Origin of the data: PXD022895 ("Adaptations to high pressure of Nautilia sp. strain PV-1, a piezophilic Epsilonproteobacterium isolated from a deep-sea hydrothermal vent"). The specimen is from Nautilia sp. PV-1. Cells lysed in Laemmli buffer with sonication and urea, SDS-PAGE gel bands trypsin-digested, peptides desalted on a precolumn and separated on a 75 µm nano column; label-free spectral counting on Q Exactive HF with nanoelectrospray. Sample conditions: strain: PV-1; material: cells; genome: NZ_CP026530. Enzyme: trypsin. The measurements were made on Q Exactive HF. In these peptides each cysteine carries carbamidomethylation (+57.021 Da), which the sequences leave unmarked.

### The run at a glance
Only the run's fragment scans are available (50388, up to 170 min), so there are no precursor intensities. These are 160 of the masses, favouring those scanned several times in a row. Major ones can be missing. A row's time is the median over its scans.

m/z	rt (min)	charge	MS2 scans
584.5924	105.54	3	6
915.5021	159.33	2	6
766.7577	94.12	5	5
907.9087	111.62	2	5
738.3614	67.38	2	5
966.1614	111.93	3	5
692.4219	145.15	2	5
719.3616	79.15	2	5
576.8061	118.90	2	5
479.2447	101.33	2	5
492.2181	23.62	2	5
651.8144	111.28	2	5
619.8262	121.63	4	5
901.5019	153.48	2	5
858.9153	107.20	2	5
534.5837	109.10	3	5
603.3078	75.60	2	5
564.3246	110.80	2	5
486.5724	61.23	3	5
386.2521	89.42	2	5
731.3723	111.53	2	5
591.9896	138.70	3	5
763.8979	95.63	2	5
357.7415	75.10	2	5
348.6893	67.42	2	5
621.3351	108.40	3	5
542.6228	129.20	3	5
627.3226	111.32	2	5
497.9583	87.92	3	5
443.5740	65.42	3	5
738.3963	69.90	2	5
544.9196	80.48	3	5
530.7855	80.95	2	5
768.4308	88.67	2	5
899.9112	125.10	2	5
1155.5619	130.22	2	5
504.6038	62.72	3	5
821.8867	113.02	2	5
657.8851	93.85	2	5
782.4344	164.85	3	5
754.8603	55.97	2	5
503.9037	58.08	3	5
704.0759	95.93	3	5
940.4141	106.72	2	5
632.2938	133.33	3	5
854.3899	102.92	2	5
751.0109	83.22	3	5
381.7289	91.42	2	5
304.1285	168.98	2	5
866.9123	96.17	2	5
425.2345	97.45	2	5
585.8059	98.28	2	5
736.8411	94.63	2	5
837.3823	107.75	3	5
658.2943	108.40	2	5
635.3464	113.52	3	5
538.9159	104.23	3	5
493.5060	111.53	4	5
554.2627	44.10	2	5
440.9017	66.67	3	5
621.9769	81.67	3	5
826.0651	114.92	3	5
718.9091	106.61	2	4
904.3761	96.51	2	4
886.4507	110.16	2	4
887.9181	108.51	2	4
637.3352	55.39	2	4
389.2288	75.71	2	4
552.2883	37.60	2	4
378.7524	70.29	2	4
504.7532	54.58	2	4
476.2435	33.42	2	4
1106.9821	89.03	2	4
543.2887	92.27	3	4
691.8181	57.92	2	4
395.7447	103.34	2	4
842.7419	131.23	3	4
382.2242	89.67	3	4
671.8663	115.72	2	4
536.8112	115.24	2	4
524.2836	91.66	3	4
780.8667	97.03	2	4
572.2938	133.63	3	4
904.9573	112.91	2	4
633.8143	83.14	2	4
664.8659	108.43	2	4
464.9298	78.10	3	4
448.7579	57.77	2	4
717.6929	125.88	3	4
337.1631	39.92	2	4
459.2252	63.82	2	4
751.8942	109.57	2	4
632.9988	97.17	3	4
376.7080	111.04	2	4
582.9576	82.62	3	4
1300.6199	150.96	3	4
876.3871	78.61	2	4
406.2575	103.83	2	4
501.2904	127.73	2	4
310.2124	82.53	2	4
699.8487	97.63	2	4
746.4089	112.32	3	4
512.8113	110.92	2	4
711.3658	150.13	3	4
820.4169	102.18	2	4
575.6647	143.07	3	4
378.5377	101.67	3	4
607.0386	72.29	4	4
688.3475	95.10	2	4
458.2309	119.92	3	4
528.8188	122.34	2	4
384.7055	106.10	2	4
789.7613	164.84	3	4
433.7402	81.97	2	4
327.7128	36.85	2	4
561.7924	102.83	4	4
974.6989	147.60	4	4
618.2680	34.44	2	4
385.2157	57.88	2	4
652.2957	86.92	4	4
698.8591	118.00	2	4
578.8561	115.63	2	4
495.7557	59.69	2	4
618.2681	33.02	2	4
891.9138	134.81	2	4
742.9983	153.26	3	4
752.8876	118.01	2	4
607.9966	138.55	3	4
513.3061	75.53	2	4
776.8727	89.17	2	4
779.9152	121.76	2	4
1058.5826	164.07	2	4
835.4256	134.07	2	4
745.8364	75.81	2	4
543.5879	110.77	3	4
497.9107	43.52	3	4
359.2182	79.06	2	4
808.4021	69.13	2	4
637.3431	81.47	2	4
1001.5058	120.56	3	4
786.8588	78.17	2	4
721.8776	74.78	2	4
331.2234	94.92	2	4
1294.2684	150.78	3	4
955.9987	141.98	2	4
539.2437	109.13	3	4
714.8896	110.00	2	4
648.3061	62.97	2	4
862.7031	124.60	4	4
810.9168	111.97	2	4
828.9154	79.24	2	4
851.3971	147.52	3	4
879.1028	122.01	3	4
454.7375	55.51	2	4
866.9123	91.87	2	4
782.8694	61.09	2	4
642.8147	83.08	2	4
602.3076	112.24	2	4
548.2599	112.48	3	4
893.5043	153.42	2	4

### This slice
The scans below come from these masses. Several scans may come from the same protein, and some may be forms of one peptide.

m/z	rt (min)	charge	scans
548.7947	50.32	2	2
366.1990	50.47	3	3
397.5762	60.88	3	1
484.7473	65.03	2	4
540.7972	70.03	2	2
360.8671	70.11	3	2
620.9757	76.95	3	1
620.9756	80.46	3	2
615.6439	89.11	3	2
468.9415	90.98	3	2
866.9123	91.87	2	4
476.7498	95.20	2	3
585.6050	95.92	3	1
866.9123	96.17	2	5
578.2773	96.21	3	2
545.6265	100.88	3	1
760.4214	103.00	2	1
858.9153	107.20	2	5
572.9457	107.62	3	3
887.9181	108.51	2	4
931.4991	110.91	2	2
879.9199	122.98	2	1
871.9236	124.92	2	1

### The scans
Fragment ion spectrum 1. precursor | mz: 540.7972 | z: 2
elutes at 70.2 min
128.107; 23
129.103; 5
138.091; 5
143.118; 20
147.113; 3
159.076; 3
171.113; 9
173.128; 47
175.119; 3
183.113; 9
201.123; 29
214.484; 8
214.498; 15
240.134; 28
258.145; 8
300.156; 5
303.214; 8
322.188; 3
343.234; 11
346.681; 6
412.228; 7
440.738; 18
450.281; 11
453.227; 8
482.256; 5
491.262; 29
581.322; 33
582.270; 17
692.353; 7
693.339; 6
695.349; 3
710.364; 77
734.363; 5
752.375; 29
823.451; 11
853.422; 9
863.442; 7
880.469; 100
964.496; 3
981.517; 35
Explained peaks:
147.11 → y_1+
303.21 → y_2+
450.28 → y_3+
581.32 → y_4+
710.36 → y_5+
823.45 → y_6+
412.23 → y_6++
880.47 → y_7+
440.74 → y_7++
981.52 → y_8+
491.26 → y_8++
201.12 → b_2+
258.15 → b_3+
129.10 → y_1-H2O+
692.35 → y_5-H2O+
693.34 → y_5-NH3+
346.68 → y_5-H2O++
863.44 → y_7-NH3+
964.50 → y_8-NH3+
183.11 → b_2-H2O+
240.13 → b_3-H2O+
482.26 → b_5-H2O+
173.13 → a_2+
143.12 → GI-CO internal
159.08 → TG internal
171.11 → GI internal
300.16 → GIE internal
Best candidate: VTGIEMFRK (prob. 99%)
From: Elongation factor Tu (tuf, B9L7I8, Nautilia profundicola)

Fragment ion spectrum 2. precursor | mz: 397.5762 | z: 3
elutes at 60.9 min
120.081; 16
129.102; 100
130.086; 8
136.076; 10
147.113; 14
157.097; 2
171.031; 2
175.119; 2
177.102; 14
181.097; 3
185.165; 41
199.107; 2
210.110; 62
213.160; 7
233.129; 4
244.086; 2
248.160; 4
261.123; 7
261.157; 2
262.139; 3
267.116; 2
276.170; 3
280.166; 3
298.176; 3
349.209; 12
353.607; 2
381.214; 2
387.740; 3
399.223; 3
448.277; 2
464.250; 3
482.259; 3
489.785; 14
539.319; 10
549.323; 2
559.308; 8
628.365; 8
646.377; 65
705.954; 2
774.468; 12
Explained peaks:
147.11 → y_1+
248.16 → y_2+
349.21 → y_3+
448.28 → y_4+
549.32 → y_5+
646.38 → y_6+
774.47 → y_7+
387.74 → y_7++
489.79 → y_9++
539.32 → y_10++
213.16 → b_2+
129.10 → y_1-H2O+
130.09 → y_1-NH3+
628.37 → y_6-H2O+
185.17 → a_2+
157.10 → VG internal
181.10 → PT-H2O internal
199.11 → PT internal
276.17 → FK internal
280.17 → PTV-H2O internal
298.18 → PTV internal
399.22 → PTVT internal
120.08 → imm. F
Best candidate: IVGFKPTVTTK (prob. 99%)
From: Elongation factor Tu (tuf, B9L7I8, Nautilia profundicola)

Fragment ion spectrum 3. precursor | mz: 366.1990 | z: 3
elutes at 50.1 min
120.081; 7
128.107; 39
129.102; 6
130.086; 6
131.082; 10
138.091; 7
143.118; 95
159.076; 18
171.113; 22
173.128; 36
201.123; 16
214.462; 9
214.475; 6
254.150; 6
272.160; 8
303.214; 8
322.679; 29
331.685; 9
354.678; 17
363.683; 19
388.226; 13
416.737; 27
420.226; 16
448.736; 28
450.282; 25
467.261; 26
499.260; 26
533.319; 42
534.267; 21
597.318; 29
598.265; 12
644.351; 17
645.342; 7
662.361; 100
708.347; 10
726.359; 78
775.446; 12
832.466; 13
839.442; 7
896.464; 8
Against scan 1, this peptide measures about 16.00 Da heavier. Shared peaks include scan 1's b_2+, y_2+ and y_3+. Moved by the same mass, divided by the ion's charge: scan 1's y_4+ to 597.32, y_5+ to 726.36, y_6+ to 839.44, y_6++ to 420.23, y_7+ to 896.46.
Explained peaks:
303.21 → y_2+
450.28 → y_3+
597.32 → y_4+
726.36 → y_5+
363.68 → y_5++
839.44 → y_6+
420.23 → y_6++
896.46 → y_7+
448.74 → y_7++
499.26 → y_8++
201.12 → b_2+
129.10 → y_1-H2O+
130.09 → y_1-NH3+
533.32 → y_4-CH4SO+
662.36 → y_5-CH4SO+
708.35 → y_5-H2O+
331.69 → y_5-CH4SO++
354.68 → y_5-H2O++
775.45 → y_6-CH4SO+
388.23 → y_6-CH4SO++
832.47 → y_7-CH4SO+
416.74 → y_7-CH4SO++
467.26 → y_8-CH4SO++
173.13 → a_2+
254.15 → TGI-H2O internal
272.16 → TGI internal
120.08 → imm. F
Best candidate: VTGIEM(ox)FRK (prob. 99%)
From: Elongation factor Tu (tuf, B9L7I8, Nautilia profundicola)

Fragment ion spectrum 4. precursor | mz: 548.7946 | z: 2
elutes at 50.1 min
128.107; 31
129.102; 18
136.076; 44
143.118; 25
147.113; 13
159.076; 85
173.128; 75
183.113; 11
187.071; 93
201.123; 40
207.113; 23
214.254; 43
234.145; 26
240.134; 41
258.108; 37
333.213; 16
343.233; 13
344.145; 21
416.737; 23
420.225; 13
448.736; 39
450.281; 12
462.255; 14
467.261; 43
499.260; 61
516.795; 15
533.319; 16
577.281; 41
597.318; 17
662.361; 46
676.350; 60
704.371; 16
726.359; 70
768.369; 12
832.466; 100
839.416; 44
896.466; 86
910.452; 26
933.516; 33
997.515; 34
Same neutral mass as scan 3, in a different charge state and at about the same time. Shared peaks include that scan's b_2+, y_3+, y_4+, y_5+, y_6++, y_7+, y_7++ and y_8++.
Explained peaks:
147.11 → y_1+
450.28 → y_3+
597.32 → y_4+
726.36 → y_5+
420.23 → y_6++
896.47 → y_7+
448.74 → y_7++
997.52 → y_8+
499.26 → y_8++
201.12 → b_2+
129.10 → y_1-H2O+
533.32 → y_4-CH4SO+
662.36 → y_5-CH4SO+
832.47 → y_7-CH4SO+
416.74 → y_7-CH4SO++
933.52 → y_8-CH4SO+
467.26 → y_8-CH4SO++
183.11 → b_2-H2O+
240.13 → b_3-H2O+
173.13 → a_2+
516.80 → prec-CH4SO++
Best candidate: VTGIEM(ox)FRK (prob. 99%)
From: Elongation factor Tu (tuf, B9L7I8, Nautilia profundicola)
Probable co-eluting peptide: DAAYVDEVSK (2+, m/z 548.76): b_2+ 187.07, y_2+ 234.15, b_3+ 258.11, y_3+ 333.21, y_4+ 462.26, y_5+ 577.28, y_6+ 676.35, y_7+ 839.42, y_8+ 910.45

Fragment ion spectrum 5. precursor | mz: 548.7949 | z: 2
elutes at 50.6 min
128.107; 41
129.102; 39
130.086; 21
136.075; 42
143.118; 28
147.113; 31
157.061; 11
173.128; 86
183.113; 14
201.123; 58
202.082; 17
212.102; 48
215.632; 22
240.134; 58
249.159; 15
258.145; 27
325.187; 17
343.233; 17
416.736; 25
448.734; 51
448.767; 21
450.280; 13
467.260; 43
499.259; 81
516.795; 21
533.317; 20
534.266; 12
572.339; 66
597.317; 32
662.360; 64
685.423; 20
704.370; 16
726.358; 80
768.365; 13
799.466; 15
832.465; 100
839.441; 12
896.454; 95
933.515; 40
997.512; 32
Same neutral mass as scan 3, in a different charge state and at about the same time. The peaks in common include scan 3's b_2+, y_3+, y_4+, y_5+, y_6+, y_7+, y_7++ and y_8++.
Explained peaks:
147.11 → y_1+
450.28 → y_3+
597.32 → y_4+
726.36 → y_5+
839.44 → y_6+
896.45 → y_7+
448.73 → y_7++
997.51 → y_8+
499.26 → y_8++
201.12 → b_2+
258.15 → b_3+
129.10 → y_1-H2O+
130.09 → y_1-NH3+
533.32 → y_4-CH4SO+
662.36 → y_5-CH4SO+
832.47 → y_7-CH4SO+
416.74 → y_7-CH4SO++
933.52 → y_8-CH4SO+
467.26 → y_8-CH4SO++
183.11 → b_2-H2O+
240.13 → b_3-H2O+
173.13 → a_2+
516.80 → prec-CH4SO++
Best candidate: VTGIEM(ox)FRK (prob. 99%)
From: Elongation factor Tu (tuf, B9L7I8, Nautilia profundicola)

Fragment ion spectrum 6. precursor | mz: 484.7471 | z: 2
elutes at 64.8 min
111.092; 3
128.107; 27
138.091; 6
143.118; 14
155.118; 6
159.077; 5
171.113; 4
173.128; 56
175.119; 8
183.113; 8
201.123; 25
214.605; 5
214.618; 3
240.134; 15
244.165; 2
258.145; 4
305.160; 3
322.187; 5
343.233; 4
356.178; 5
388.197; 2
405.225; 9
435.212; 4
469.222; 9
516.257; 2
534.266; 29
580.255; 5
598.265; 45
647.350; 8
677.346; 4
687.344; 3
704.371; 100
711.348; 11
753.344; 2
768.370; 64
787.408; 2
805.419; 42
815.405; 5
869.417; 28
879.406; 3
Relative to scan 4, this peptide measures about 128.09 Da lighter. Recurring here: that scan's b_2+. Shifted by that mass, divided by the ion's charge: that scan's y_3+ to 322.19 (y_2+ here), y_4+ to 469.22 (y_3+ here), y_5+ to 598.27 (y_4+ here), y_6++ to 356.18 (y_5++ here), y_7+ to 768.37 (y_6+ here).
Explained peaks:
175.12 → y_1+
322.19 → y_2+
469.22 → y_3+
598.27 → y_4+
711.35 → y_5+
356.18 → y_5++
768.37 → y_6+
869.42 → y_7+
435.21 → y_7++
201.12 → b_2+
258.15 → b_3+
305.16 → y_2-NH3+
405.23 → y_3-CH4SO+
534.27 → y_4-CH4SO+
580.26 → y_4-H2O+
647.35 → y_5-CH4SO+
704.37 → y_6-CH4SO+
805.42 → y_7-CH4SO+
183.11 → b_2-H2O+
240.13 → b_3-H2O+
173.13 → a_2+
143.12 → GI-CO internal
159.08 → TG internal
171.11 → GI internal
Best candidate: VTGIEM(ox)FR (prob. 99%)
From: Elongation factor Tu (tuf, B9L7I8, Nautilia profundicola)

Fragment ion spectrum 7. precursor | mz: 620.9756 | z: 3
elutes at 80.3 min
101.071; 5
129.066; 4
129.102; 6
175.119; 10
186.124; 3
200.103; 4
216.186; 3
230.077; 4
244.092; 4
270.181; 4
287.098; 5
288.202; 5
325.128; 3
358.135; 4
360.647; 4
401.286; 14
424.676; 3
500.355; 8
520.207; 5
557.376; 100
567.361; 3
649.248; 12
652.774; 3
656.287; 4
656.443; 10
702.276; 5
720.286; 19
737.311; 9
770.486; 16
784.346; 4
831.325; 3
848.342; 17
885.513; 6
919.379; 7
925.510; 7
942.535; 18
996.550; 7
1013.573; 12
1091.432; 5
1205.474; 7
Explained peaks:
175.12 → y_1+
288.20 → y_2+
401.29 → y_3+
500.36 → y_4+
557.38 → y_5+
656.44 → y_6+
770.49 → y_7+
885.51 → y_8+
942.54 → y_9+
1013.57 → y_10+
520.21 → b_4+
649.25 → b_5+
325.13 → b_5++
720.29 → b_6+
360.65 → b_6++
848.34 → b_7+
424.68 → b_7++
919.38 → b_8+
1091.43 → b_10+
1205.47 → b_11+
652.77 → b_12++
925.51 → y_9-NH3+
996.55 → y_10-NH3+
656.29 → b_6-CH4SO+
702.28 → b_6-H2O+
784.35 → b_7-CH4SO+
831.33 → b_7-NH3+
129.07 → AG internal
200.10 → AQ internal
230.08 → DN internal
244.09 → AGD internal
270.18 → GVL internal
287.10 → GDN internal
358.14 → AGDN internal
101.07 → imm. Q
Best candidate: KEM(ox)DEAQAGDNVGVLLR (prob. 99%)
From: Elongation factor Tu (tuf, B9L7I8, Nautilia profundicola)

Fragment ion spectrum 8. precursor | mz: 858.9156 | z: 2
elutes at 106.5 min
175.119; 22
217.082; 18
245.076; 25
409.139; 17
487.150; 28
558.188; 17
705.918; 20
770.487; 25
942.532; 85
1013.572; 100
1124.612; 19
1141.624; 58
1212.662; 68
Compared with scan 7, this peptide measures about 144.09 Da lighter. The peaks in common include scan 7's y_1+, y_7+, y_9+ and y_10+.
Explained peaks:
175.12 → y_1+
770.49 → y_7+
942.53 → y_9+
1013.57 → y_10+
1141.62 → y_11+
1212.66 → y_12+
1124.61 → y_11-NH3+
487.15 → b_4-H2O+
558.19 → b_5-H2O+
217.08 → DE-CO internal
245.08 → DE internal
Best candidate: EMDEAQAGDNVGVLLR (prob. 90%)
From: Elongation factor Tu (tuf, B9L7I8, Nautilia profundicola)

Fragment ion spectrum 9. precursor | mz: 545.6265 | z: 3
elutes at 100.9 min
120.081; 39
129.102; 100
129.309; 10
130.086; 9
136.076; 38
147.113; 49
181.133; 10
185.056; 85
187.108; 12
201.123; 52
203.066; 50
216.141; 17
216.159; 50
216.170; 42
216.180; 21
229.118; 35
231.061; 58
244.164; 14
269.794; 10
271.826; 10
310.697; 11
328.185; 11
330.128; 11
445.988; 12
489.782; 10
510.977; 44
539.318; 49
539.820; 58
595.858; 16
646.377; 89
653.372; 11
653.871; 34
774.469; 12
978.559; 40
Relative to scan 2, this peptide measures about 444.15 Da heavier. The peaks in common include scan 2's y_1+, y_6+, y_7+, y_9++ and y_10++.
Explained peaks:
147.11 → y_1+
646.38 → y_6+
774.47 → y_7+
978.56 → y_9+
489.78 → y_9++
539.32 → y_10++
595.86 → y_11++
653.37 → y_12++
231.06 → b_2+
330.13 → b_3+
129.10 → y_1-H2O+
130.09 → y_1-NH3+
203.07 → a_2+
328.19 → VDI internal
120.08 → imm. F
539.82 → y_10++ 13C
Best candidate: DDVDIVGFKPTVTTK (prob. 99%)
From: Elongation factor Tu (tuf, B9L7I8, Nautilia profundicola)

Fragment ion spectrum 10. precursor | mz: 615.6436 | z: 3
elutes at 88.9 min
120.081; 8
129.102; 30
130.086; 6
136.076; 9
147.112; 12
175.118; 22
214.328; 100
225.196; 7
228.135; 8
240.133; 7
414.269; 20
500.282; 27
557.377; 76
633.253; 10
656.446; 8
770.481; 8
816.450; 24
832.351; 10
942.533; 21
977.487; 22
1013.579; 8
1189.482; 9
Compared with scan 7, this peptide measures about 16.00 Da lighter. Shared peaks include that scan's y_1+, y_5+, y_6+, y_7+, y_9+ and y_10+. Moved by the same mass: that scan's b_5+ to 633.25, b_7+ to 832.35, b_11+ to 1189.48.
Explained peaks:
175.12 → y_1+
557.38 → y_5+
656.45 → y_6+
770.48 → y_7+
942.53 → y_9+
1013.58 → y_10+
633.25 → b_5+
832.35 → b_7+
1189.48 → b_11+
240.13 → b_2-H2O+
Best candidate: KEMDEAQAGDNVGVLLR (prob. 90%)
From: Elongation factor Tu (tuf, B9L7I8, Nautilia profundicola)

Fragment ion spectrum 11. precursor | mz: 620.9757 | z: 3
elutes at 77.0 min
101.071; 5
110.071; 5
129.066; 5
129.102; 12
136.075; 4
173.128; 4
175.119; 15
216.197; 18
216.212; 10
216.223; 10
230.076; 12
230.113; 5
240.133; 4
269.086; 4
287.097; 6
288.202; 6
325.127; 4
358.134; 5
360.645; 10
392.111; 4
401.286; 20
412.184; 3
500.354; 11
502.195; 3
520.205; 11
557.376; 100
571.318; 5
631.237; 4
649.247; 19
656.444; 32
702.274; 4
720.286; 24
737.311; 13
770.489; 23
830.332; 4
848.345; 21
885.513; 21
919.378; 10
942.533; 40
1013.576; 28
The same precursor as scan 7, but 3 min earlier. Recurring here: scan 7's y_3+, y_4+, y_5+, y_6+, y_7+, y_8+, y_9+ and y_10+.
Explained peaks:
175.12 → y_1+
288.20 → y_2+
401.29 → y_3+
500.35 → y_4+
557.38 → y_5+
656.44 → y_6+
770.49 → y_7+
885.51 → y_8+
942.53 → y_9+
1013.58 → y_10+
571.32 → y_11++
520.21 → b_4+
649.25 → b_5+
325.13 → b_5++
720.29 → b_6+
360.65 → b_6++
848.35 → b_7+
919.38 → b_8+
240.13 → b_2-H2O+
502.20 → b_4-H2O+
631.24 → b_5-H2O+
702.27 → b_6-H2O+
830.33 → b_7-H2O+
129.07 → AG internal
230.08 → DN internal
287.10 → GDN internal
358.13 → AGDN internal
392.11 → EM(ox)D internal
101.07 → imm. Q
Best candidate: KEM(ox)DEAQAGDNVGVLLR (prob. 99%)
From: Elongation factor Tu (tuf, B9L7I8, Nautilia profundicola)

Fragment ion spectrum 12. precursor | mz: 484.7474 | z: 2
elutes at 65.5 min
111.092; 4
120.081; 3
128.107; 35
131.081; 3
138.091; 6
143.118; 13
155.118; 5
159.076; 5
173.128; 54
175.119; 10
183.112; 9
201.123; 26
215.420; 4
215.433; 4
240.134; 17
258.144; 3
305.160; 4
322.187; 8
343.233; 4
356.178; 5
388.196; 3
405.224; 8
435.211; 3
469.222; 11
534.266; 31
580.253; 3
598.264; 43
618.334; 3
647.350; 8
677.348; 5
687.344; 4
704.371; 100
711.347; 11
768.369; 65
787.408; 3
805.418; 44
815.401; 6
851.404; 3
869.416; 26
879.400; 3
Same precursor as scan 6. Shared peaks include scan 6's y_2+, y_3+, y_4+, y_5+, y_5++, y_6+, y_7+ and y_7++.
Explained peaks:
175.12 → y_1+
322.19 → y_2+
469.22 → y_3+
598.26 → y_4+
711.35 → y_5+
356.18 → y_5++
768.37 → y_6+
869.42 → y_7+
435.21 → y_7++
201.12 → b_2+
258.14 → b_3+
305.16 → y_2-NH3+
405.22 → y_3-CH4SO+
534.27 → y_4-CH4SO+
580.25 → y_4-H2O+
647.35 → y_5-CH4SO+
704.37 → y_6-CH4SO+
805.42 → y_7-CH4SO+
851.40 → y_7-H2O+
183.11 → b_2-H2O+
240.13 → b_3-H2O+
173.13 → a_2+
131.08 → TG-CO internal
159.08 → TG internal
120.08 → imm. F
Best candidate: VTGIEM(ox)FR (prob. 99%)
From: Elongation factor Tu (tuf, B9L7I8, Nautilia profundicola)

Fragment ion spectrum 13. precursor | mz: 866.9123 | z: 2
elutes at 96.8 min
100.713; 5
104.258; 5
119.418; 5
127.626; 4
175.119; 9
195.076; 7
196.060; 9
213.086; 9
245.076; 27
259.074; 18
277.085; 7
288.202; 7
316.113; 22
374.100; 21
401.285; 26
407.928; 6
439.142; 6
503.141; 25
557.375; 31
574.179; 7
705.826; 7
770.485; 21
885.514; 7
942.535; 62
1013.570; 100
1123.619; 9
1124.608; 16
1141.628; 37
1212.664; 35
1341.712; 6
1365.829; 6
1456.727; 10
Against scan 8, the neutral mass is about 15.99 Da heavier. Recurring here: that scan's y_1+, y_7+, y_9+, y_10+, y_11+ and y_12+.
Explained peaks:
175.12 → y_1+
288.20 → y_2+
401.29 → y_3+
557.38 → y_5+
770.49 → y_7+
885.51 → y_8+
942.54 → y_9+
1013.57 → y_10+
1141.63 → y_11+
1212.66 → y_12+
1341.71 → y_13+
1456.73 → y_14+
277.09 → b_2+
1123.62 → y_11-H2O+
1124.61 → y_11-NH3+
213.09 → b_2-CH4SO+
259.07 → b_2-H2O+
374.10 → b_3-H2O+
503.14 → b_4-H2O+
574.18 → b_5-H2O+
245.08 → DE internal
316.11 → DEA internal
Best candidate: EM(ox)DEAQAGDNVGVLLR (prob. 99%)
From: Elongation factor Tu (tuf, B9L7I8, Nautilia profundicola)

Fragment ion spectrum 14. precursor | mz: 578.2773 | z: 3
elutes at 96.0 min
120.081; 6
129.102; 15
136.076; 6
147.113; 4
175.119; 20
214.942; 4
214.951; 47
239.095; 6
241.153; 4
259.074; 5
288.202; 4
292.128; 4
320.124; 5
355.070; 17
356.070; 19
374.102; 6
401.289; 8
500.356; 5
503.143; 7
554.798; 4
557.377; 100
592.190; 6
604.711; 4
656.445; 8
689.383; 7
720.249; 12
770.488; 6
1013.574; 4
The same neutral mass as scan 13, in a different charge state. Shared peaks include scan 13's y_1+, y_2+, y_3+, y_5+, y_7+ and y_10+.
Explained peaks:
175.12 → y_1+
288.20 → y_2+
401.29 → y_3+
500.36 → y_4+
557.38 → y_5+
656.45 → y_6+
770.49 → y_7+
1013.57 → y_10+
592.19 → b_5+
720.25 → b_6+
259.07 → b_2-H2O+
374.10 → b_3-H2O+
503.14 → b_4-H2O+
Best candidate: EM(ox)DEAQAGDNVGVLLR (prob. 99%)
From: Elongation factor Tu (tuf, B9L7I8, Nautilia profundicola)

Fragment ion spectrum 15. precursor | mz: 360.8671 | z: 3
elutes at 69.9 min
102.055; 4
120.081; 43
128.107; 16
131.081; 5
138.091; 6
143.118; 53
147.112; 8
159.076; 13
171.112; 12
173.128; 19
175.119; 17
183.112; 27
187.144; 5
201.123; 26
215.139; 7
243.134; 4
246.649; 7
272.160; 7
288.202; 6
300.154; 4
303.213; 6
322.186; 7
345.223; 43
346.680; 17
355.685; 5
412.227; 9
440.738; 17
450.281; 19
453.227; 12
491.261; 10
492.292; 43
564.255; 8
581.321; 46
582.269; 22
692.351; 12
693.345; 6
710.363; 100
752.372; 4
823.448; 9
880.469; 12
Same neutral mass as scan 1, at another charge and at about the same time. Shared peaks include that scan's y_3+, y_4+, y_5+, y_6+, y_6++, y_7+, y_7++ and y_8++.
Explained peaks:
147.11 → y_1+
303.21 → y_2+
450.28 → y_3+
581.32 → y_4+
710.36 → y_5+
355.69 → y_5++
823.45 → y_6+
412.23 → y_6++
880.47 → y_7+
440.74 → y_7++
491.26 → y_8++
201.12 → b_2+
692.35 → y_5-H2O+
346.68 → y_5-H2O++
183.11 → b_2-H2O+
173.13 → a_2+
131.08 → TG-CO internal
143.12 → GI-CO internal
159.08 → TG internal
171.11 → GI internal
215.14 → IE-CO internal
243.13 → IE internal
272.16 → TGI internal
300.15 → GIE internal
564.26 → EMFR internal
102.06 → imm. E
120.08 → imm. F
Best candidate: VTGIEMFRK (prob. 99%)
From: Elongation factor Tu (tuf, B9L7I8, Nautilia profundicola)

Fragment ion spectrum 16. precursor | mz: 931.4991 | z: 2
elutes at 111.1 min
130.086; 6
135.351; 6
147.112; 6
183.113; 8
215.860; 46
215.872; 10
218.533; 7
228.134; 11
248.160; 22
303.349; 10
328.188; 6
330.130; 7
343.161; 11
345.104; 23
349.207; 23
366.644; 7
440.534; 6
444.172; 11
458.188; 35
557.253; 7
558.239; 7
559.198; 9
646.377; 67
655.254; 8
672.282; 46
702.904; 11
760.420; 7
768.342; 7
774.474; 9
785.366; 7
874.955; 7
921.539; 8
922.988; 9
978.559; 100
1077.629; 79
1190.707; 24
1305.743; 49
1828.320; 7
Against scan 9, this peptide measures about 227.13 Da heavier. The peaks in common include scan 9's y_1+, y_6+, y_7+ and y_9+. Shifted by that mass: scan 9's b_2+ to 458.19 (b_4+ here), b_3+ to 557.25 (b_5+ here).
Explained peaks:
147.11 → y_1+
248.16 → y_2+
349.21 → y_3+
646.38 → y_6+
774.47 → y_7+
921.54 → y_8+
978.56 → y_9+
1077.63 → y_10+
1190.71 → y_11+
1305.74 → y_12+
702.90 → y_13++
760.42 → y_14++
874.96 → y_16++
228.13 → b_2+
343.16 → b_3+
458.19 → b_4+
557.25 → b_5+
672.28 → b_6+
785.37 → b_7+
130.09 → y_1-NH3+
655.25 → b_6-NH3+
768.34 → b_7-NH3+
922.99 → prec-NH3++
328.19 → VDI internal
330.13 → DDV internal
345.10 → NDD internal
444.17 → NDDV internal
Best candidate: LNDDVDIVGFKPTVTTK (prob. 99%)
From: Elongation factor Tu (tuf, B9L7I8, Nautilia profundicola)

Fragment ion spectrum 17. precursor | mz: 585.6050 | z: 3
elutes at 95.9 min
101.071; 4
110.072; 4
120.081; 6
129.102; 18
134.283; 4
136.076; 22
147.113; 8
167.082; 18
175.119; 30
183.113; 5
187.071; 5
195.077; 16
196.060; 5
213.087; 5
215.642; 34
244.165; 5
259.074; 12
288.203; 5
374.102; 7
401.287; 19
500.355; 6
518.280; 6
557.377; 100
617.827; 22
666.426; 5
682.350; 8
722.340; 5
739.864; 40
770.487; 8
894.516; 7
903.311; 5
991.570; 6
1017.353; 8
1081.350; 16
Compared with scan 14, the neutral mass is about 21.98 Da heavier. The peaks in common include scan 14's y_1+, y_2+, y_3+, y_4+, y_5+ and y_7+.
Explained peaks:
175.12 → y_1+
288.20 → y_2+
401.29 → y_3+
500.36 → y_4+
557.38 → y_5+
770.49 → y_7+
518.28 → y_10++
617.83 → y_12++
682.35 → y_13++
739.86 → y_14++
213.09 → b_2-CH4SO+
259.07 → b_2-H2O+
374.10 → b_3-H2O+
1081.35 → b_10-H2O+
101.07 → imm. Q
Best candidate: EM(ox)DEAQAGDNVGVLLR and a sodium ion in place of a proton (+21.982 Da), position not fixed by the fragments (prob. 90%)
From: Elongation factor Tu (tuf, B9L7I8, Nautilia profundicola)

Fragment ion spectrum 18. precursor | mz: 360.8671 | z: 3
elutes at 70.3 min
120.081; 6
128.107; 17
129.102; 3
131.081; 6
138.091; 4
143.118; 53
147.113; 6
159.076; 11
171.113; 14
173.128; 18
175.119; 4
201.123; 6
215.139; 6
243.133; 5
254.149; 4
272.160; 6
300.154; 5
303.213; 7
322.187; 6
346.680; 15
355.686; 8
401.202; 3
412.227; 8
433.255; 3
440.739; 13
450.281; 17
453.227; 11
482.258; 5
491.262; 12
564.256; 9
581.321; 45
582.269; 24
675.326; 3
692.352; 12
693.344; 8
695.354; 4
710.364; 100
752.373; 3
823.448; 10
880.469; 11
The same precursor as scan 15 and at about the same time. The peaks in common include that scan's y_4+, y_5+, y_5++, y_6+, y_6++, y_7+, y_7++ and y_8++.
Explained peaks:
147.11 → y_1+
303.21 → y_2+
450.28 → y_3+
581.32 → y_4+
710.36 → y_5+
355.69 → y_5++
823.45 → y_6+
412.23 → y_6++
880.47 → y_7+
440.74 → y_7++
491.26 → y_8++
201.12 → b_2+
129.10 → y_1-H2O+
433.26 → y_3-NH3+
692.35 → y_5-H2O+
693.34 → y_5-NH3+
346.68 → y_5-H2O++
482.26 → b_5-H2O+
173.13 → a_2+
131.08 → TG-CO internal
143.12 → GI-CO internal
159.08 → TG internal
171.11 → GI internal
215.14 → IE-CO internal
243.13 → IE internal
254.15 → TGI-H2O internal
272.16 → TGI internal
300.15 → GIE internal
401.20 → TGIE internal
564.26 → EMFR internal
120.08 → imm. F
Best candidate: VTGIEMFRK (prob. 99%)
From: Elongation factor Tu (tuf, B9L7I8, Nautilia profundicola)

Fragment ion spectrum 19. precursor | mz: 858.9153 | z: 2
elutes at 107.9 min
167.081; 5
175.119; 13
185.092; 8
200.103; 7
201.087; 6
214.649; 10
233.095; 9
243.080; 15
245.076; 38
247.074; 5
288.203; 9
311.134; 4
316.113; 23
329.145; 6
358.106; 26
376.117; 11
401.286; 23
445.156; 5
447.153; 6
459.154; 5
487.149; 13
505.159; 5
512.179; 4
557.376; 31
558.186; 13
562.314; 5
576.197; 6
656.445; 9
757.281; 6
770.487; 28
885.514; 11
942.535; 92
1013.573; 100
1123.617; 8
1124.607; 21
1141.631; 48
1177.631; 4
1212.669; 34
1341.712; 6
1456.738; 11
Same precursor as scan 8. The peaks in common include that scan's y_1+, y_7+, y_9+, y_10+, y_11+ and y_12+.
Explained peaks:
175.12 → y_1+
288.20 → y_2+
401.29 → y_3+
557.38 → y_5+
656.45 → y_6+
770.49 → y_7+
885.51 → y_8+
942.54 → y_9+
1013.57 → y_10+
1141.63 → y_11+
1212.67 → y_12+
1341.71 → y_13+
1456.74 → y_14+
376.12 → b_3+
505.16 → b_4+
576.20 → b_5+
1123.62 → y_11-H2O+
1124.61 → y_11-NH3+
562.31 → y_11-H2O++
243.08 → b_2-H2O+
358.11 → b_3-H2O+
487.15 → b_4-H2O+
558.19 → b_5-H2O+
757.28 → b_7-H2O+
233.10 → a_2+
200.10 → AQ internal
201.09 → EA internal
245.08 → DE internal
247.07 → MD internal
311.13 → EAQ-H2O internal
316.11 → DEA internal
329.15 → EAQ internal
447.15 → MDEA internal
Best candidate: EMDEAQAGDNVGVLLR (prob. 99%)
From: Elongation factor Tu (tuf, B9L7I8, Nautilia profundicola)

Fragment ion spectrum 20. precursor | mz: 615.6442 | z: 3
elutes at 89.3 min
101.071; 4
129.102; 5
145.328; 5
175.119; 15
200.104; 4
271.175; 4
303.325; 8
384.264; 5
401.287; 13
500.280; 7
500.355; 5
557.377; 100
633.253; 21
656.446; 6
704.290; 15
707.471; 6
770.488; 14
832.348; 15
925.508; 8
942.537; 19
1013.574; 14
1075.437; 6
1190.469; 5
Same precursor as scan 10 and at about the same time. The peaks in common include that scan's b_5+, b_7+, y_1+, y_5+, y_6+, y_7+, y_9+ and y_10+.
Explained peaks:
175.12 → y_1+
401.29 → y_3+
500.36 → y_4+
557.38 → y_5+
656.45 → y_6+
770.49 → y_7+
942.54 → y_9+
1013.57 → y_10+
633.25 → b_5+
704.29 → b_6+
832.35 → b_7+
1075.44 → b_10+
271.18 → y_2-NH3+
384.26 → y_3-NH3+
925.51 → y_9-NH3+
200.10 → AQ internal
101.07 → imm. Q
Best candidate: KEMDEAQAGDNVGVLLR (prob. 99%)
From: Elongation factor Tu (tuf, B9L7I8, Nautilia profundicola)

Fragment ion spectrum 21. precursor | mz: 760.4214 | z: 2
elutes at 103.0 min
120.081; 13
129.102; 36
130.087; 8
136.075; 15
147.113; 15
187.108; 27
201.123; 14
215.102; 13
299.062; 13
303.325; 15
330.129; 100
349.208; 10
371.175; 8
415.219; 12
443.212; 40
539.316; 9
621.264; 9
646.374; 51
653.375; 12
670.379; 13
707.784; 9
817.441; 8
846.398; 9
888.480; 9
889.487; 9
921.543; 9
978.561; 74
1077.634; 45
Against scan 9, the neutral mass is about 115.03 Da lighter. Shared peaks include that scan's y_1+, y_6+, y_9+, y_10++ and y_12++. Shifted by that mass: scan 9's b_3+ to 215.10 (b_2+ here).
Explained peaks:
147.11 → y_1+
349.21 → y_3+
646.37 → y_6+
921.54 → y_8+
978.56 → y_9+
1077.63 → y_10+
539.32 → y_10++
653.38 → y_12++
215.10 → b_2+
330.13 → b_3+
443.21 → b_4+
129.10 → y_1-H2O+
130.09 → y_1-NH3+
187.11 → a_2+
415.22 → a_4+
201.12 → TV internal
120.08 → imm. F
Best candidate: DVDIVGFKPTVTTK (prob. 99%)
From: Elongation factor Tu (tuf, B9L7I8, Nautilia profundicola)

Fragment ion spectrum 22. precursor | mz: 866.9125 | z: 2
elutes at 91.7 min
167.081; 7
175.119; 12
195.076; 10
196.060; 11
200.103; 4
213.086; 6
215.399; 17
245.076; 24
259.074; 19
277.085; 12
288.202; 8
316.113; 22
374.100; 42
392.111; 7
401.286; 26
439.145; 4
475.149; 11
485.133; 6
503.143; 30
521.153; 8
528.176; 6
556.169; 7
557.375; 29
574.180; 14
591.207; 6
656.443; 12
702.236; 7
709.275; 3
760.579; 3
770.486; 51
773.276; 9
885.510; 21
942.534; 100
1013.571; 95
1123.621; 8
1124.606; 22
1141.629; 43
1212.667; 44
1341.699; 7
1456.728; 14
Same neutral mass as scan 14, in a different charge state, but 4 min earlier. Recurring here: that scan's y_1+, y_2+, y_3+, y_5+, y_6+, y_7+ and y_10+.
Explained peaks:
175.12 → y_1+
288.20 → y_2+
401.29 → y_3+
557.38 → y_5+
656.44 → y_6+
770.49 → y_7+
885.51 → y_8+
942.53 → y_9+
1013.57 → y_10+
1141.63 → y_11+
1212.67 → y_12+
1341.70 → y_13+
1456.73 → y_14+
277.09 → b_2+
392.11 → b_3+
521.15 → b_4+
1123.62 → y_11-H2O+
1124.61 → y_11-NH3+
213.09 → b_2-CH4SO+
259.07 → b_2-H2O+
374.10 → b_3-H2O+
503.14 → b_4-H2O+
574.18 → b_5-H2O+
702.24 → b_6-H2O+
773.28 → b_7-H2O+
200.10 → AQ internal
245.08 → DE internal
316.11 → DEA internal
Best candidate: EM(ox)DEAQAGDNVGVLLR (prob. 99%)
From: Elongation factor Tu (tuf, B9L7I8, Nautilia profundicola)

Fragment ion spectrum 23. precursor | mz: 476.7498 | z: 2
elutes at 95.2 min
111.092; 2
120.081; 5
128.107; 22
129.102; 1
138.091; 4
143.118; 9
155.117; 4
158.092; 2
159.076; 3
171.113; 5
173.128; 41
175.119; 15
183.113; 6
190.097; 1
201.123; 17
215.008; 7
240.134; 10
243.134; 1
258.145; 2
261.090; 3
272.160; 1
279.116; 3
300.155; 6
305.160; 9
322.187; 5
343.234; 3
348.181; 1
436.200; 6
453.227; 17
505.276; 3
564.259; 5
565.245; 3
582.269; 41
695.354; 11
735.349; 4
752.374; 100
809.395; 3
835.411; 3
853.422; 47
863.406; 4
Compared with scan 6, this peptide measures about 15.99 Da lighter. Recurring here: that scan's b_2+, b_3+, y_1+ and y_2+. Shifted by that mass, divided by the ion's charge: that scan's y_3+ to 453.23, y_4+ to 582.27, y_5+ to 695.35, y_5++ to 348.18, y_6+ to 752.37.
Explained peaks:
175.12 → y_1+
322.19 → y_2+
453.23 → y_3+
582.27 → y_4+
695.35 → y_5+
348.18 → y_5++
752.37 → y_6+
853.42 → y_7+
201.12 → b_2+
258.15 → b_3+
158.09 → y_1-NH3+
305.16 → y_2-NH3+
436.20 → y_3-NH3+
564.26 → y_4-H2O+
565.25 → y_4-NH3+
735.35 → y_6-NH3+
835.41 → y_7-H2O+
183.11 → b_2-H2O+
240.13 → b_3-H2O+
173.13 → a_2+
143.12 → GI-CO internal
159.08 → TG internal
171.11 → GI internal
243.13 → IE internal
261.09 → EM internal
272.16 → TGI internal
279.12 → MF internal
300.16 → GIE internal
120.08 → imm. F
Best candidate: VTGIEMFR (prob. 99%)
From: Elongation factor Tu (tuf, B9L7I8, Nautilia profundicola)

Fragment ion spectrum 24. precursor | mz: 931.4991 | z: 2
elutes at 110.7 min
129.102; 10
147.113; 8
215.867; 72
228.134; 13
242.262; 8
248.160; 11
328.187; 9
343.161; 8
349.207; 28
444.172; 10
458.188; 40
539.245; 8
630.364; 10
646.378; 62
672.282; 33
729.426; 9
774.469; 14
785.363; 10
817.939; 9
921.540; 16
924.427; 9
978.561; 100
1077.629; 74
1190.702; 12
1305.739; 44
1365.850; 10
The same precursor as scan 16 and at about the same time. The peaks in common include that scan's y_3+, y_6+, y_7+, y_8+, y_9+, y_10+, y_11+ and y_12+.
Explained peaks:
147.11 → y_1+
248.16 → y_2+
349.21 → y_3+
646.38 → y_6+
774.47 → y_7+
921.54 → y_8+
978.56 → y_9+
1077.63 → y_10+
1190.70 → y_11+
1305.74 → y_12+
817.94 → y_15++
228.13 → b_2+
343.16 → b_3+
458.19 → b_4+
672.28 → b_6+
785.36 → b_7+
129.10 → y_1-H2O+
539.25 → b_5-H2O+
924.43 → b_9-NH3+
328.19 → VDI internal
444.17 → NDDV internal
Best candidate: LNDDVDIVGFKPTVTTK (prob. 99%)
From: Elongation factor Tu (tuf, B9L7I8, Nautilia profundicola)

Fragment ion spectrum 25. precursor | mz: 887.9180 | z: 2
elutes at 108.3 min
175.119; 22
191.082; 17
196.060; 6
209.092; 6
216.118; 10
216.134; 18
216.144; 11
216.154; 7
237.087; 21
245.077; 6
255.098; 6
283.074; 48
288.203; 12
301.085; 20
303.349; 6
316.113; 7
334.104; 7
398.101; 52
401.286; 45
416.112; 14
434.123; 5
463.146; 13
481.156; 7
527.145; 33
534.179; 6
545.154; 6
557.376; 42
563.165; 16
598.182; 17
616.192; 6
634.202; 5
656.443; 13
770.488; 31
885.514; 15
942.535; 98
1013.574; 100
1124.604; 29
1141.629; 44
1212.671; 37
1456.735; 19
Against scan 22, the neutral mass is about 42.01 Da heavier. Shared peaks include that scan's y_6+, y_7+, y_8+, y_9+, y_10+, y_11+, y_12+ and y_14+. Shifted by that mass: scan 22's b_3+ to 434.12, b_4+ to 563.17.
Explained peaks:
175.12 → y_1+
288.20 → y_2+
401.29 → y_3+
557.38 → y_5+
656.44 → y_6+
770.49 → y_7+
885.51 → y_8+
942.54 → y_9+
1013.57 → y_10+
1141.63 → y_11+
1212.67 → y_12+
1456.74 → y_14+
434.12 → b_3+
563.17 → b_4+
634.20 → b_5+
1124.60 → y_11-NH3+
255.10 → b_2-CH4SO+
301.09 → b_2-H2O+
416.11 → b_3-H2O+
545.15 → b_4-H2O+
616.19 → b_5-H2O+
245.08 → DE internal
316.11 → DEA internal
463.15 → M(ox)DEA internal
Best candidate: (ac)-EM(ox)DEAQAGDNVGVLLR (prob. 70%); alternatively other (prob. 30%)
From: Elongation factor Tu (tuf, B9L7I8, Nautilia profundicola), if the peptide is right

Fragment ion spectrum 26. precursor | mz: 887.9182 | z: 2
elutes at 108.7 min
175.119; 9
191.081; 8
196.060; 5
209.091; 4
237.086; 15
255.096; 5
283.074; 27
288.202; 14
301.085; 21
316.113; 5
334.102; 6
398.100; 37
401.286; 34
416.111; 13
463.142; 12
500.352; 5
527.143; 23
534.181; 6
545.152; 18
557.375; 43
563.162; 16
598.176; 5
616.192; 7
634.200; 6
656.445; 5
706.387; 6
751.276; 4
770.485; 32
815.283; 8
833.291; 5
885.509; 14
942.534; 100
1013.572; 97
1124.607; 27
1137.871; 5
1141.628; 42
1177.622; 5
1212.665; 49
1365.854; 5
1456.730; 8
Explained peaks:
175.12 → y_1+
288.20 → y_2+
401.29 → y_3+
500.35 → y_4+
557.38 → y_5+
656.45 → y_6+
770.49 → y_7+
885.51 → y_8+
942.53 → y_9+
1013.57 → y_10+
1141.63 → y_11+
1212.67 → y_12+
1456.73 → y_14+
563.16 → b_4+
634.20 → b_5+
833.29 → b_7+
1124.61 → y_11-NH3+
255.10 → b_2-CH4SO+
301.09 → b_2-H2O+
416.11 → b_3-H2O+
545.15 → b_4-H2O+
616.19 → b_5-H2O+
815.28 → b_7-H2O+
316.11 → DEA internal
Best candidate: (ac)-EM(ox)DEAQAGDNVGVLLR (prob. 45%); alternatively other (prob. 55%)
From: Elongation factor Tu (tuf, B9L7I8, Nautilia profundicola), if the peptide is right

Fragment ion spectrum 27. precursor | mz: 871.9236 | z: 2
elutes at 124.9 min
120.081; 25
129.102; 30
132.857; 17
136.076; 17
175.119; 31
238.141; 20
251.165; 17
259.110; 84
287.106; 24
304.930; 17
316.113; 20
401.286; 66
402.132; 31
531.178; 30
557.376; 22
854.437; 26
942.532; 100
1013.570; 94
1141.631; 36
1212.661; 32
Relative to scan 8, the neutral mass is about 26.02 Da heavier. Shared peaks include scan 8's y_1+, y_9+, y_10+, y_11+ and y_12+.
Explained peaks:
175.12 → y_1+
401.29 → y_3+
557.38 → y_5+
942.53 → y_9+
1013.57 → y_10+
1141.63 → y_11+
1212.66 → y_12+
287.11 → b_2+
402.13 → b_3+
531.18 → b_4+
259.11 → a_2+
316.11 → DEA internal
Best candidate: (+26)-EMDEAQAGDNVGVLLR (prob. 90%)
From: Elongation factor Tu (tuf, B9L7I8, Nautilia profundicola)

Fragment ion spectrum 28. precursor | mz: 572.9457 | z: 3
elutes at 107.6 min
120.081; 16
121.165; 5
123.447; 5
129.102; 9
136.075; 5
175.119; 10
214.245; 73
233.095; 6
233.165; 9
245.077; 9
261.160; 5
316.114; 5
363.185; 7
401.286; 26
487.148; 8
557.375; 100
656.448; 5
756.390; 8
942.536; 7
The same neutral mass as scan 19, in a different charge state and at about the same time. Shared peaks include that scan's y_1+, y_3+, y_5+, y_6+ and y_9+.
Explained peaks:
175.12 → y_1+
401.29 → y_3+
557.38 → y_5+
656.45 → y_6+
942.54 → y_9+
487.15 → b_4-H2O+
233.10 → a_2+
245.08 → DE internal
316.11 → DEA internal
Best candidate: EMDEAQAGDNVGVLLR (prob. 90%)
From: Elongation factor Tu (tuf, B9L7I8, Nautilia profundicola)

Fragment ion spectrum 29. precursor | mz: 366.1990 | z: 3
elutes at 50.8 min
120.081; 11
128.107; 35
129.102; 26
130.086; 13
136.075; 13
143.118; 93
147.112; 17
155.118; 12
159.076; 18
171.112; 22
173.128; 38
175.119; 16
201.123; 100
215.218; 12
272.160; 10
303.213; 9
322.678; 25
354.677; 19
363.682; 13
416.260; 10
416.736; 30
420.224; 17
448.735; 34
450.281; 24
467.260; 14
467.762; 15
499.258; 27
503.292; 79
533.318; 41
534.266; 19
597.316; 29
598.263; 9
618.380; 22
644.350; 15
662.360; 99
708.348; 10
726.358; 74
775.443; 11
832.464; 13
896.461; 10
Same precursor as scan 3. Shared peaks include that scan's y_3+, y_4+, y_5+, y_5++, y_6++, y_7+, y_7++ and y_8++.
Explained peaks:
147.11 → y_1+
303.21 → y_2+
450.28 → y_3+
597.32 → y_4+
726.36 → y_5+
363.68 → y_5++
420.22 → y_6++
896.46 → y_7+
448.74 → y_7++
499.26 → y_8++
201.12 → b_2+
129.10 → y_1-H2O+
130.09 → y_1-NH3+
533.32 → y_4-CH4SO+
662.36 → y_5-CH4SO+
708.35 → y_5-H2O+
354.68 → y_5-H2O++
775.44 → y_6-CH4SO+
832.46 → y_7-CH4SO+
416.74 → y_7-CH4SO++
467.26 → y_8-CH4SO++
173.13 → a_2+
143.12 → GI-CO internal
159.08 → TG internal
171.11 → GI internal
272.16 → TGI internal
120.08 → imm. F
467.76 → y_8-CH4SO++ 13C
Best candidate: VTGIEM(ox)FRK (prob. 99%)
From: Elongation factor Tu (tuf, B9L7I8, Nautilia profundicola)

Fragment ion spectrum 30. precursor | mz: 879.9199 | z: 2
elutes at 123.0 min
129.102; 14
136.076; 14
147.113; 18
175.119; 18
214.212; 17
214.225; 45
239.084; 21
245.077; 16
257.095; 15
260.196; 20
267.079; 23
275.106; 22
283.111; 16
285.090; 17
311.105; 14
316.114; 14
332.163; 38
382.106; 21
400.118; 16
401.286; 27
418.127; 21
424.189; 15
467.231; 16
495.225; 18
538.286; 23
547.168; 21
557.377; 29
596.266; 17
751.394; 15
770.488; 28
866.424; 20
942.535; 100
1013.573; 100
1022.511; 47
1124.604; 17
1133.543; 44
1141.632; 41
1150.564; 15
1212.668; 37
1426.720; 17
Against scan 27, the neutral mass is about 15.99 Da heavier. Recurring here: scan 27's y_1+, y_3+, y_5+, y_9+, y_10+, y_11+ and y_12+. Moved by the same mass: that scan's b_3+ to 418.13, b_4+ to 547.17.
Explained peaks:
175.12 → y_1+
401.29 → y_3+
557.38 → y_5+
770.49 → y_7+
942.54 → y_9+
1013.57 → y_10+
1141.63 → y_11+
1212.67 → y_12+
418.13 → b_3+
547.17 → b_4+
1124.60 → y_11-NH3+
285.09 → b_2-H2O+
400.12 → b_3-H2O+
275.11 → a_2+
245.08 → DE internal
316.11 → DEA internal
Best candidate: (+26)-EM(ox)DEAQAGDNVGVLLR (prob. 80%); alternatively other (prob. 20%)
From: Elongation factor Tu (tuf, B9L7I8, Nautilia profundicola), if the peptide is right

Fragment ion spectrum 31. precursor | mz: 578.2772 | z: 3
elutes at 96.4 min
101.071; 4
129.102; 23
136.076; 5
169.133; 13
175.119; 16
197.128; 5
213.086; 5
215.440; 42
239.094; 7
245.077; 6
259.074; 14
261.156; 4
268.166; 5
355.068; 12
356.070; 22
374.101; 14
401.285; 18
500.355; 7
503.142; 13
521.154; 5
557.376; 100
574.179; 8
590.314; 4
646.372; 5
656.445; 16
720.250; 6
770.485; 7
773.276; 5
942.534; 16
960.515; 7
Same neutral mass as scan 13, in a different charge state and at about the same time. Recurring here: scan 13's y_1+, y_3+, y_5+, y_7+ and y_9+.
Explained peaks:
175.12 → y_1+
401.29 → y_3+
500.36 → y_4+
557.38 → y_5+
656.45 → y_6+
770.49 → y_7+
942.53 → y_9+
521.15 → b_4+
720.25 → b_6+
213.09 → b_2-CH4SO+
259.07 → b_2-H2O+
374.10 → b_3-H2O+
503.14 → b_4-H2O+
574.18 → b_5-H2O+
773.28 → b_7-H2O+
245.08 → DE internal
101.07 → imm. Q
Best candidate: EM(ox)DEAQAGDNVGVLLR (prob. 99%)
From: Elongation factor Tu (tuf, B9L7I8, Nautilia profundicola)

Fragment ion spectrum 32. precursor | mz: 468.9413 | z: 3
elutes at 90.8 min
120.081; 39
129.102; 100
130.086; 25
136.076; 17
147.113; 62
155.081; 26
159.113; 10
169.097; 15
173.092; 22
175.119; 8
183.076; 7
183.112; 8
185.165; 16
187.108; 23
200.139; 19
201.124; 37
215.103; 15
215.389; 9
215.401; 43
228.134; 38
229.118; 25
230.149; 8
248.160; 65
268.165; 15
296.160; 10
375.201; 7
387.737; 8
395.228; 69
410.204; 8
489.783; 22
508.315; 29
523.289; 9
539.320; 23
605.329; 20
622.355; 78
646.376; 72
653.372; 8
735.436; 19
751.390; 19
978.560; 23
Compared with scan 21, this peptide measures about 115.03 Da lighter. Recurring here: scan 21's y_1+, y_6+, y_9+, y_10++ and y_12++. Shifted by that mass: that scan's b_3+ to 215.10 (b_2+ here).
Explained peaks:
147.11 → y_1+
248.16 → y_2+
646.38 → y_6+
387.74 → y_7++
978.56 → y_9+
489.78 → y_9++
539.32 → y_10++
653.37 → y_12++
215.10 → b_2+
129.10 → y_1-H2O+
130.09 → y_1-NH3+
230.15 → y_2-H2O+
187.11 → a_2+
120.08 → imm. F
Best candidate: VDIVGFKPTVTTK (prob. 99%)
From: Elongation factor Tu (tuf, B9L7I8, Nautilia profundicola)

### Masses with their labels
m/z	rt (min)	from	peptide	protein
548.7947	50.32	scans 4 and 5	VTGIEM(ox)FRK	tuf
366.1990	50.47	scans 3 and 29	VTGIEM(ox)FRK	tuf
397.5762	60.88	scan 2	IVGFKPTVTTK	tuf
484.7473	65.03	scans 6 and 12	VTGIEM(ox)FR	tuf
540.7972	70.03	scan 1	VTGIEMFRK	tuf
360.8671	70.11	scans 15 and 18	VTGIEMFRK	tuf
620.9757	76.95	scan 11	KEM(ox)DEAQAGDNVGVLLR	tuf
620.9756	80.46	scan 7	KEM(ox)DEAQAGDNVGVLLR	tuf
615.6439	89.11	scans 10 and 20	KEMDEAQAGDNVGVLLR	tuf
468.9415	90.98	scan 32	VDIVGFKPTVTTK	tuf
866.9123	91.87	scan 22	EM(ox)DEAQAGDNVGVLLR	tuf
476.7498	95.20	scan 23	VTGIEMFR	tuf
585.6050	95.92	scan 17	EM(ox)DEAQAGDNVGVLLR + a sodium ion in place of a proton (+21.982 Da) (site open)	tuf
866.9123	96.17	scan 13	EM(ox)DEAQAGDNVGVLLR	tuf
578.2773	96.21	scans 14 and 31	EM(ox)DEAQAGDNVGVLLR	tuf
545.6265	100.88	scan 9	DDVDIVGFKPTVTTK	tuf
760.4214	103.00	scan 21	DVDIVGFKPTVTTK	tuf
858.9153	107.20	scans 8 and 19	EMDEAQAGDNVGVLLR	tuf
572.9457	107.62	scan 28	EMDEAQAGDNVGVLLR	tuf
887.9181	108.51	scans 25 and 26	(ac)-EM(ox)DEAQAGDNVGVLLR (uncertain)	tuf, if the peptide is right
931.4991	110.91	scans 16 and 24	LNDDVDIVGFKPTVTTK	tuf
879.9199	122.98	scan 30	(+26)-EM(ox)DEAQAGDNVGVLLR (uncertain)	tuf, if the peptide is right
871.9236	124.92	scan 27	(+26)-EMDEAQAGDNVGVLLR	tuf

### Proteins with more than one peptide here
- Scans 1, 2, 3, 4, 5, 6, 7, 8, 9, 10, 11, 12, 13, 14, 15, 16, 17, 18, 19, 20, 21, 22, 23, 24, 27, 28, 29, 31 and 32: 9 peptides of Elongation factor Tu (tuf, B9L7I8, Nautilia profundicola). These scans cover residues 244-285 of its 399 residues. Scans 25, 26 and 30 may belong here too.